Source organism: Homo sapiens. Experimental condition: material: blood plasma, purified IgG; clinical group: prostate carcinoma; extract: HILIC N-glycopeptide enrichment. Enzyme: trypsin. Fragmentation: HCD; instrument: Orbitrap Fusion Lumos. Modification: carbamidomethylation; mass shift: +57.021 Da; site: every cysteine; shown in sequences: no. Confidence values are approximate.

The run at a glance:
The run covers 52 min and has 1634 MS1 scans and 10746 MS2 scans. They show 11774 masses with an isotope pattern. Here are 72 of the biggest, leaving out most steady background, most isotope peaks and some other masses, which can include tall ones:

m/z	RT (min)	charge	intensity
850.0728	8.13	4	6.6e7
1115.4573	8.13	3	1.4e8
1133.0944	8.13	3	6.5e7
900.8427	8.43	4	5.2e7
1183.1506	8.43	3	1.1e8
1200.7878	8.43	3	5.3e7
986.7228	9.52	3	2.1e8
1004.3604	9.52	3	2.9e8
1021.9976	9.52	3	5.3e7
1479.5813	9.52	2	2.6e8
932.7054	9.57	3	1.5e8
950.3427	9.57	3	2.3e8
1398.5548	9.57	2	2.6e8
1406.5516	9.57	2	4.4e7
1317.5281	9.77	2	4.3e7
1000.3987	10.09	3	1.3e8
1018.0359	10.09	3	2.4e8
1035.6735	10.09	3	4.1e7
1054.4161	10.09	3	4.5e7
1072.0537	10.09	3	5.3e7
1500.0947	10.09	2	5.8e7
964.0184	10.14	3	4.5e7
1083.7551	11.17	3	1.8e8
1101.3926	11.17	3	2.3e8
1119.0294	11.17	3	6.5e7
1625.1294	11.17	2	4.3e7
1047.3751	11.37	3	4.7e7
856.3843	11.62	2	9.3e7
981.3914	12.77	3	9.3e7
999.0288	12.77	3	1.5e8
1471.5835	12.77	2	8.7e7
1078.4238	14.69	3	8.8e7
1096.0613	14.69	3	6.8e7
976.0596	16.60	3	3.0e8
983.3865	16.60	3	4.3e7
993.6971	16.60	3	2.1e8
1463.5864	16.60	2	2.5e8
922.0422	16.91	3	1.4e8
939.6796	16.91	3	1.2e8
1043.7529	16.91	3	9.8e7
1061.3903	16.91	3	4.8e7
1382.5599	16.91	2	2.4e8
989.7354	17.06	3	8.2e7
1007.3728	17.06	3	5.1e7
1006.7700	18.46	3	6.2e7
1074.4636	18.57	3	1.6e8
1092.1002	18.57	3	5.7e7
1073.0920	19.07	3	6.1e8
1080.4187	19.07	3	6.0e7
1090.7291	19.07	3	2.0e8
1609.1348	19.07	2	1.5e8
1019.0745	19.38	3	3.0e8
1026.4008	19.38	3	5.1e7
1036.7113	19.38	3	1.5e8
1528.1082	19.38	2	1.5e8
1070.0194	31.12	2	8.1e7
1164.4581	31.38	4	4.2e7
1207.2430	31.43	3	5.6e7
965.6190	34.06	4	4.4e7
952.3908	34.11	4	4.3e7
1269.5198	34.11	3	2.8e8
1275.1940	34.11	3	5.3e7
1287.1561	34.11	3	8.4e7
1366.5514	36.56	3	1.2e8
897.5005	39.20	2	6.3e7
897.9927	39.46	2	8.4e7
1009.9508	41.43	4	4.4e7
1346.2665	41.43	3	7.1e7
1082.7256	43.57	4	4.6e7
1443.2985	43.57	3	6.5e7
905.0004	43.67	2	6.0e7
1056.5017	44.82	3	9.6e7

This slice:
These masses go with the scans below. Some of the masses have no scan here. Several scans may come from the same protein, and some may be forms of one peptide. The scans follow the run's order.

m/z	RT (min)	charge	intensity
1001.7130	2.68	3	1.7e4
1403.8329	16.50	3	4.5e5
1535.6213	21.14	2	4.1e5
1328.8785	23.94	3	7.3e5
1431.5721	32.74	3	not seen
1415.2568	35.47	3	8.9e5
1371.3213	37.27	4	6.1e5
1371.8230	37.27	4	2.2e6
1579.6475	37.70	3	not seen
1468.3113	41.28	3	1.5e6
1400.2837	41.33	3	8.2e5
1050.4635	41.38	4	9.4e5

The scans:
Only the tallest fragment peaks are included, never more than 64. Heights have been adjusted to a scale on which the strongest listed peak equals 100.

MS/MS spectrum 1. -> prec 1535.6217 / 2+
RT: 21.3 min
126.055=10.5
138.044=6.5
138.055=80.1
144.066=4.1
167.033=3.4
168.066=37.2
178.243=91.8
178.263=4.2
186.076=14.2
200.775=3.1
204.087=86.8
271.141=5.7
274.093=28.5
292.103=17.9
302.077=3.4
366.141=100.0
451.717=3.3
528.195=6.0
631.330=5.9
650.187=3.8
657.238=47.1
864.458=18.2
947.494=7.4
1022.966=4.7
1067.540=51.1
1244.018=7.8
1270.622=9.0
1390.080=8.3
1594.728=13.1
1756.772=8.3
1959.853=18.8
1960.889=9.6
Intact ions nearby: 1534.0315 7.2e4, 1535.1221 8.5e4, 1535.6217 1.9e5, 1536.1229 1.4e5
Fragment matches: b3+ +GVN 271.141, b6+ +FNV 631.330, HexNAc fragment 138.055, HexNAc fragment 144.066, HexNAc-2H2O 168.066, HexNAc-H2O 186.076, HexNAc 204.087, NeuAc-H2O 274.093, NeuAc 292.103, HexHexNAc 366.141, Hex2HexNAc 528.195, HexHexNAcNeuAc 657.238, Y0+ 864.458, Y1+ 1067.540, Y2+ 1270.622, Y4+ 1594.728, Y5+ 1756.772
Plausible peptides:
1. GVNFN[Glycan:HexNAc4Hex5NeuAc2]VSK at M+1 (strong, 90%)
From: Plasma kallikrein (KLKB1, P03952)

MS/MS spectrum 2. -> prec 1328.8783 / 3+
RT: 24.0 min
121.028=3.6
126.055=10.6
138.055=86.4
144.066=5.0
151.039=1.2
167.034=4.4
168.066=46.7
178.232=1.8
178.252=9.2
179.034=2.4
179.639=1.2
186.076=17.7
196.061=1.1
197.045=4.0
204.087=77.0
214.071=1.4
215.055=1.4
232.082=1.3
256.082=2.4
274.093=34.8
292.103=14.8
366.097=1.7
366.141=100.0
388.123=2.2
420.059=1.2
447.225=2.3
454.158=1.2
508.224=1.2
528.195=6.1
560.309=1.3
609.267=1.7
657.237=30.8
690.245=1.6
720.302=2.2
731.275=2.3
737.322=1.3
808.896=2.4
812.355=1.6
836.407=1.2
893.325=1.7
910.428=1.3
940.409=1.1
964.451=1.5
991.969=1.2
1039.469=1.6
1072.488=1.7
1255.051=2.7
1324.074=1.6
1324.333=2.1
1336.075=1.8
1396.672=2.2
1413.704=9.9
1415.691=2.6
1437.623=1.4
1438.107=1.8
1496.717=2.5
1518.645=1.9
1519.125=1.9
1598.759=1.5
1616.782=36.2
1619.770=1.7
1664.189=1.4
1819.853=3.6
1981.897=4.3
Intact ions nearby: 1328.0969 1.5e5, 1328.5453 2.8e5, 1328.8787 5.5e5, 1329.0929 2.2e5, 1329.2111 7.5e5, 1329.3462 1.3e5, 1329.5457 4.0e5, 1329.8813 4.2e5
Fragment matches: y4+ 508.224, y5+ +T 609.267, y6+ +Q 737.322, y7+ +V 836.407, y6-NH3+ 720.302, b4-H2O+ 447.225, b5-H2O+ 560.309, HexNAc fragment 138.055, HexNAc fragment 144.066, HexNAc-2H2O 168.066, HexNAc-H2O 186.076, HexNAc 204.087, NeuAc-H2O 274.093, NeuAc 292.103, HexHexNAc 366.141, Hex2HexNAc 528.195, HexHexNAcNeuAc 657.237, Y1++ 808.896, Y2++ 910.428, Y4++ 1072.488, Y0+ 1413.704, Y1+ 1616.782, Y2+ 1819.853, Y3+ 1981.897
Plausible peptides:
1. ITYSIVQTN[Glycan:HexNAc5Hex6NeuAc2]CSK at M+1 (strong, 90%)
From: Kininogen-1 (KNG1, P01042)

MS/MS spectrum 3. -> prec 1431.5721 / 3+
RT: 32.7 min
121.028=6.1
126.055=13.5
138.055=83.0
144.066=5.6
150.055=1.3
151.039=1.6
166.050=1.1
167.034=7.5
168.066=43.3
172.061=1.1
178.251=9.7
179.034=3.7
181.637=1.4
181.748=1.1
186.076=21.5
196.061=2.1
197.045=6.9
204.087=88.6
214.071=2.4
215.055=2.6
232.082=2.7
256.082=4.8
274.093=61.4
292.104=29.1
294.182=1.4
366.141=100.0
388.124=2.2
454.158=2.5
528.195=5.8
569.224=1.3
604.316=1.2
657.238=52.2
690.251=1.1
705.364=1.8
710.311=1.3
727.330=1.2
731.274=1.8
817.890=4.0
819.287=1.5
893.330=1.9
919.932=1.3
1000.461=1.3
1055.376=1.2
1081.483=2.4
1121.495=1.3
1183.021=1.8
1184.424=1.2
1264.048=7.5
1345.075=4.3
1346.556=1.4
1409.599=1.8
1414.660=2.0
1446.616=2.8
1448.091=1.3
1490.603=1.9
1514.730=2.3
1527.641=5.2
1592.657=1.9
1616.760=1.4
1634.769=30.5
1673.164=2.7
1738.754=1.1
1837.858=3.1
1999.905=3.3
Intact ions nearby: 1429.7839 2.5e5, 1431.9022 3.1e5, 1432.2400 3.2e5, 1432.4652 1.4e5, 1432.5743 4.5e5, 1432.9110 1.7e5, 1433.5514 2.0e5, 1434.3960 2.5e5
Fragment matches: y2+ +FK 294.182, y4+ +FY 604.316, y5+ +T 705.364, b7+ 727.330, b7-NH3+ 710.311, b10-NH3+ 1121.495, HexNAc fragment 138.055, HexNAc fragment 144.066, HexNAc-2H2O 168.066, HexNAc-H2O 186.076, HexNAc 204.087, NeuAc-H2O 274.093, NeuAc 292.104, HexHexNAc 366.141, Hex2HexNAc 528.195, HexHexNAcNeuAc 657.238, Y1++ 817.890, Y3++ 1000.461, Y4++ 1081.483, Y1+ 1634.769, Y2+ 1837.858, Y3+ 1999.905
Plausible peptides:
1. LNAENN[Glycan:HexNAc5Hex6NeuAc3]ATFYFK (strong, 90%)
From: Kininogen-1 (KNG1, P01042)

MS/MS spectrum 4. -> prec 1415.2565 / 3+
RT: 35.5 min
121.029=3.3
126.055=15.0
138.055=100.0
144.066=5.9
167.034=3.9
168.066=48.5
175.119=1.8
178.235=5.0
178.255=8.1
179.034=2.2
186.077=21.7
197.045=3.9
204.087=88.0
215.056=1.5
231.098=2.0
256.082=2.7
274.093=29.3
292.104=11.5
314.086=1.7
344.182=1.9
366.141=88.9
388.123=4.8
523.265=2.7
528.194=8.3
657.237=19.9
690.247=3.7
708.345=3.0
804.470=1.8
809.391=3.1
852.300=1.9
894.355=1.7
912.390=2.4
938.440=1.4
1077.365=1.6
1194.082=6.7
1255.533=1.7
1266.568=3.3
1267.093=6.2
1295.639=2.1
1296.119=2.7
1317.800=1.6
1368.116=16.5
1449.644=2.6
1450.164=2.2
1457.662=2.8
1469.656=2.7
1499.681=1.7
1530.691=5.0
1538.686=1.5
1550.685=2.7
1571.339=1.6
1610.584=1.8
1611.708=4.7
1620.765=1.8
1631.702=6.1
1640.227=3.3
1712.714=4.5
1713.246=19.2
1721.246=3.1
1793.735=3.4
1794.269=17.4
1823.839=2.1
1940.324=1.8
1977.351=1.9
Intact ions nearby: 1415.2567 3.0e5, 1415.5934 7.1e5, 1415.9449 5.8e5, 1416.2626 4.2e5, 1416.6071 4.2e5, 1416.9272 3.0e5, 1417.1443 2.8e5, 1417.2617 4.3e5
Fragment matches: y1+ +R 175.119, y4+ +GYQ 523.265, y6+ +GQ 708.345, y7+ +T 809.391, y8+ +E 938.440, y15+ 1620.765, b2+ +TE 231.098, b3+ +L 344.182, b8+ 912.390, HexNAc fragment 138.055, HexNAc fragment 144.066, HexNAc-2H2O 168.066, HexNAc-H2O 186.077, HexNAc 204.087, NeuAc-H2O 274.093, NeuAc 292.104, HexHexNAc 366.141, Hex2HexNAc 528.194, HexHexNAcNeuAc 657.237, Y0++ 1266.568, Y1++ 1368.116, Y2++ 1469.656, Y3++ 1550.685, Y4++ 1631.702
Plausible peptides:
1. TELFSSSCPGGIMLN[Glycan:HexNAc3Hex5NeuAc1]ETGQGYQR at M+1 (strong, 90%)
From: Apolipoprotein M (APOM, O95445)

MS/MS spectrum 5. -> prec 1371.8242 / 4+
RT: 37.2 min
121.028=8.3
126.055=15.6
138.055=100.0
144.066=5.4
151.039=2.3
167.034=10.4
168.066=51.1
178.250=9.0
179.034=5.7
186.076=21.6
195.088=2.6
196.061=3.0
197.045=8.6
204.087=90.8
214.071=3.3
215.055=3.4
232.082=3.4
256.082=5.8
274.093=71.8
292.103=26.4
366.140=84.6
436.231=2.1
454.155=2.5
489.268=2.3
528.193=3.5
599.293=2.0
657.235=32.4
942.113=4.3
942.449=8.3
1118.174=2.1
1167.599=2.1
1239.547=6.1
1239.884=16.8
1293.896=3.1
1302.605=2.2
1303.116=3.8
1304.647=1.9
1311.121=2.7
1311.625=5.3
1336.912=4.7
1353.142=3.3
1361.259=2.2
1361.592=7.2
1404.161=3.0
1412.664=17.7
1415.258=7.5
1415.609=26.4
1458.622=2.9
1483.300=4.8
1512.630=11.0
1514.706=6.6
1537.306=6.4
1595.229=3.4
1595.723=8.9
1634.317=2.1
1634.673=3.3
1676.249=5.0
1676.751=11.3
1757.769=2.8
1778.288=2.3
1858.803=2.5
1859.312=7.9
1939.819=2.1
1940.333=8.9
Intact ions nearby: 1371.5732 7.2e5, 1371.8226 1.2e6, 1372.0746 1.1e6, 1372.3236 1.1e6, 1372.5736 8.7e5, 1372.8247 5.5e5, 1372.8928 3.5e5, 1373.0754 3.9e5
Fragment matches: y4+ 489.268, y10+ 1167.599, b2+ +HG 195.088, b4+ +IQ 436.231, b5+ +Y 599.293, HexNAc fragment 138.055, HexNAc fragment 144.066, HexNAc-2H2O 168.066, HexNAc-H2O 186.076, HexNAc 204.087, NeuAc-H2O 274.093, NeuAc 292.103, HexHexNAc 366.140, Hex2HexNAc 528.193, HexHexNAcNeuAc 657.235, Y1+++ 942.113, Y0++ 1311.121, Y1++ 1412.664, Y3++ 1595.229, Y4++ 1676.249, Y1+++ isotope 942.449, Y0++ isotope 1311.625, Y3++ isotope 1595.723, Y4++ isotope 1676.751
Plausible peptides:
1. HGIQYFNN[Glycan:HexNAc5Hex6NeuAc3]NTQHSSLFMLNEVK at M+2 (strong, 90%)
From: Kininogen-1 (KNG1, P01042)

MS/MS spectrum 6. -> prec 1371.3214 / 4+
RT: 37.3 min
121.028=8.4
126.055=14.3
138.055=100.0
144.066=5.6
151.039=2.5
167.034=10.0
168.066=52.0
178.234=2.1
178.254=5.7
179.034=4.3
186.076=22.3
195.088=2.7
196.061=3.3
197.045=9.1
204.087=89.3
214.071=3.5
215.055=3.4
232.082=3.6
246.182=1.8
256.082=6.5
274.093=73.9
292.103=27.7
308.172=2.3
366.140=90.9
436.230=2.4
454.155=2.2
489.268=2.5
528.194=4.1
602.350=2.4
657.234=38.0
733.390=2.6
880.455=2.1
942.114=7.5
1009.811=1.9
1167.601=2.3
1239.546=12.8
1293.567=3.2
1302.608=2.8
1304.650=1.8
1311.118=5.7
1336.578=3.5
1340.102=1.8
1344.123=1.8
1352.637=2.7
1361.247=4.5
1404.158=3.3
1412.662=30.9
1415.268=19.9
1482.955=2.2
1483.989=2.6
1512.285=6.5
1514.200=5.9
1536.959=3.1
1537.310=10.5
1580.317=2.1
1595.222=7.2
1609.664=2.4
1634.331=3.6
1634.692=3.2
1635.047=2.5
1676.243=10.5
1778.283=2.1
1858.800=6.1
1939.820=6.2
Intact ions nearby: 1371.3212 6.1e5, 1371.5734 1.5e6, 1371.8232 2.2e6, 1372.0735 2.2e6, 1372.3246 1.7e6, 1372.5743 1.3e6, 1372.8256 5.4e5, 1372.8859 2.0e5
Fragment matches: y2+ +VK 246.182, y4+ +NE 489.268, y5+ +L 602.350, y6+ +M 733.390, y7+ +F 880.455, y10+ +SSL 1167.601, y11+ +H 1304.650, b2+ +HG 195.088, b3+ +I 308.172, b4+ +Q 436.230, HexNAc fragment 138.055, HexNAc fragment 144.066, HexNAc-2H2O 168.066, HexNAc-H2O 186.076, HexNAc 204.087, NeuAc-H2O 274.093, NeuAc 292.103, HexHexNAc 366.140, Hex2HexNAc 528.194, HexHexNAcNeuAc 657.234, Y1+++ 942.114, Y2+++ 1009.811, Y0++ 1311.118, Y1++ 1412.662, Y2++ 1514.200, Y3++ 1595.222, Y4++ 1676.243
Plausible peptides:
1. HGIQYFNN[Glycan:HexNAc5Hex6NeuAc3]NTQHSSLFMLNEVK (strong, 90%)
From: Kininogen-1 (KNG1, P01042)

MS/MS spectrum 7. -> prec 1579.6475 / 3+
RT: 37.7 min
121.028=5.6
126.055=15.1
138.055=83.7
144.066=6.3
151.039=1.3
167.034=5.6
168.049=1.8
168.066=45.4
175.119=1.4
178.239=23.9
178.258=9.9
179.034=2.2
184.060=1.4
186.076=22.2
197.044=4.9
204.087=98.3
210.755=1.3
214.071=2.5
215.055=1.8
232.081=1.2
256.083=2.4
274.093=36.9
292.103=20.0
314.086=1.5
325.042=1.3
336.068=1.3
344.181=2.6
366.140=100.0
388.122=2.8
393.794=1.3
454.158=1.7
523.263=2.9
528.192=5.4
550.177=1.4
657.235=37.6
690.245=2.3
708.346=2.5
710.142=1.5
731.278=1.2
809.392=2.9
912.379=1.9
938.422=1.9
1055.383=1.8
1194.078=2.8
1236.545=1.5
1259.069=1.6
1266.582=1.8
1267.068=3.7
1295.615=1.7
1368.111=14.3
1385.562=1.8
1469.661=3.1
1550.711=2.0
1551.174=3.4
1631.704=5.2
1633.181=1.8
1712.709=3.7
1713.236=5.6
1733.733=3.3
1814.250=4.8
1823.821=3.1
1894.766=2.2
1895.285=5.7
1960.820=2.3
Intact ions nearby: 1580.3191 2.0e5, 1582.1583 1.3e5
Fragment matches: y1+ +R 175.119, y4+ +GYQ 523.263, y6+ +GQ 708.346, y7+ +T 809.392, y8+ +E 938.422, b3+ +TEL 344.181, b8+ 912.379, b12+ 1236.545, HexNAc fragment 138.055, HexNAc fragment 144.066, HexNAc-2H2O 168.066, HexNAc-H2O 186.076, HexNAc 204.087, NeuAc-H2O 274.093, NeuAc 292.103, HexHexNAc 366.140, Hex2HexNAc 528.192, HexHexNAcNeuAc 657.235, Y0++ 1266.582, Y1++ 1368.111, Y2++ 1469.661, Y4++ 1631.704
Plausible peptides:
1. TELFSSSCPGGIMLN[Glycan:HexNAc4Hex5NeuAc2]ETGQGYQR (strong, 90%)
From: Apolipoprotein M (APOM, O95445)

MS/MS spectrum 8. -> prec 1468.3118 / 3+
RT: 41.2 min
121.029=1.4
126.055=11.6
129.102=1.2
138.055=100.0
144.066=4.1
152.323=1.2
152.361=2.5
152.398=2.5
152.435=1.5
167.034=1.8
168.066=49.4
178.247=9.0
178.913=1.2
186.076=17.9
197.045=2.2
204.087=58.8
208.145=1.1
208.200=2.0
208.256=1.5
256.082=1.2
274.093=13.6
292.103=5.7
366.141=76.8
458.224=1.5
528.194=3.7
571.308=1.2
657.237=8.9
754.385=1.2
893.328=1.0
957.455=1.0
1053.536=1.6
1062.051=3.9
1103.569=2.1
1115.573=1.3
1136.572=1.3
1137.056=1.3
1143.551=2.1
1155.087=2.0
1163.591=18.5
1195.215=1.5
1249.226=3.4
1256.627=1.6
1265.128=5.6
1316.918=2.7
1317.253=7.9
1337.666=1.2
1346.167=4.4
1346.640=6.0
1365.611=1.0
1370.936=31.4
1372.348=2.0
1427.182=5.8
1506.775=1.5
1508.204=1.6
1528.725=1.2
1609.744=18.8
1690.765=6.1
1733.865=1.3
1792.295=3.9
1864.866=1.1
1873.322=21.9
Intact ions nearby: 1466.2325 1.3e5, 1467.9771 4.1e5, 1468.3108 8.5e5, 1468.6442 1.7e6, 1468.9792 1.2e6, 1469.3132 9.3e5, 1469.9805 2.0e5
Fragment matches: y6+ 754.385, b4+ 458.224, b5+ +L 571.308, b10+ 1143.551, b11+ +I 1256.627, b13+ +LH 1506.775, y1-H2O+ 129.102, HexNAc fragment 138.055, HexNAc fragment 144.066, HexNAc-2H2O 168.066, HexNAc-H2O 186.076, HexNAc 204.087, NeuAc-H2O 274.093, NeuAc 292.103, HexHexNAc 366.141, Hex2HexNAc 528.194, HexHexNAcNeuAc 657.237, Y0++ 1062.051, Y1++ 1163.591, Y2++ 1265.128, Y3++ 1346.167, Y4++ 1427.182, Y5++ 1508.204
Plausible peptides:
1. VDKDLQSLEDILHQVEN[Glycan:HexNAc5Hex6NeuAc1]K at M+1 (strong, 90%)
From: Fibrinogen gamma chain (FGG, P02679)

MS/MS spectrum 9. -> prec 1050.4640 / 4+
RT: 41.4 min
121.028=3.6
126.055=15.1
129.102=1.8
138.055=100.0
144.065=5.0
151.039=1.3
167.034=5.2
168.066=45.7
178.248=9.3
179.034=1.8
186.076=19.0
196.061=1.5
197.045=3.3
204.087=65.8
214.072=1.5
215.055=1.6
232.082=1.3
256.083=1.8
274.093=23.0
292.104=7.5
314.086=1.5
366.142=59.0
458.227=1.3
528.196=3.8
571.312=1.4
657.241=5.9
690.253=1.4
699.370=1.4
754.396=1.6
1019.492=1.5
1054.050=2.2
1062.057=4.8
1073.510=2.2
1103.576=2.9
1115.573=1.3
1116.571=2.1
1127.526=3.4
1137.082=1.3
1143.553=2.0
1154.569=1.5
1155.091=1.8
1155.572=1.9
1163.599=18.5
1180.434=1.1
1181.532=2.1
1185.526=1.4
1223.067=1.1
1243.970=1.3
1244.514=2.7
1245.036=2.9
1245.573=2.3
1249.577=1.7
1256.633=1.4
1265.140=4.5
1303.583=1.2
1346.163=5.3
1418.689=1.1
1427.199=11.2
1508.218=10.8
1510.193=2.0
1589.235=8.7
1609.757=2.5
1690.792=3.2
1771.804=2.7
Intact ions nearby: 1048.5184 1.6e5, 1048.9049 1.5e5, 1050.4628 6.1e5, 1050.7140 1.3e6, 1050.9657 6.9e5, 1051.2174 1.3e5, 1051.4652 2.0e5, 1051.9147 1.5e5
Fragment matches: y6+ 754.396, b4+ 458.227, b5+ +L 571.312, b6+ +Q 699.370, b10+ 1143.553, b11+ +I 1256.633, y1-H2O+ 129.102, HexNAc fragment 138.055, HexNAc fragment 144.065, HexNAc-2H2O 168.066, HexNAc-H2O 186.076, HexNAc 204.087, NeuAc-H2O 274.093, NeuAc 292.104, HexHexNAc 366.142, Hex2HexNAc 528.196, HexHexNAcNeuAc 657.241, Y0++ 1062.057, Y1++ 1163.599, Y2++ 1265.140, Y3++ 1346.163, Y4++ 1427.199, Y5++ 1508.218
Plausible peptides:
1. VDKDLQSLEDILHQVEN[Glycan:HexNAc4Hex6NeuAc1]K (strong, 90%)
From: Fibrinogen gamma chain (FGG, P02679)

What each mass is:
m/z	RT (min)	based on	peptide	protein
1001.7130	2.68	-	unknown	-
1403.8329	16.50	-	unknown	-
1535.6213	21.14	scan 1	GVNFN[Glycan:HexNAc4Hex5NeuAc2]VSK at M+1	KLKB1
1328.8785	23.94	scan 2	ITYSIVQTN[Glycan:HexNAc5Hex6NeuAc2]CSK at M+1	KNG1
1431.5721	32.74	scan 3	LNAENN[Glycan:HexNAc5Hex6NeuAc3]ATFYFK	KNG1
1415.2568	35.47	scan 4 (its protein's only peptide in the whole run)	TELFSSSCPGGIMLN[Glycan:HexNAc3Hex5NeuAc1]ETGQGYQR at M+1	APOM (rests on one peptide)
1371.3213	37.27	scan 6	HGIQYFNN[Glycan:HexNAc5Hex6NeuAc3]NTQHSSLFMLNEVK	KNG1
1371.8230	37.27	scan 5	HGIQYFNN[Glycan:HexNAc5Hex6NeuAc3]NTQHSSLFMLNEVK at M+2	KNG1
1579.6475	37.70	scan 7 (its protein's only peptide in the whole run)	TELFSSSCPGGIMLN[Glycan:HexNAc4Hex5NeuAc2]ETGQGYQR	APOM (rests on one peptide)
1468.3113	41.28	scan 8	VDKDLQSLEDILHQVEN[Glycan:HexNAc5Hex6NeuAc1]K at M+1	FGG
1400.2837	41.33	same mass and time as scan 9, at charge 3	VDKDLQSLEDILHQVEN[Glycan:HexNAc4Hex6NeuAc1]K	FGG
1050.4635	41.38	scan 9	VDKDLQSLEDILHQVEN[Glycan:HexNAc4Hex6NeuAc1]K	FGG

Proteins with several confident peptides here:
- Scans 2, 3, 5 and 6: 3 peptides of Kininogen-1 (KNG1, P01042). These scans cover residues 162-183, 197-208 and 289-300 of its 644 residues.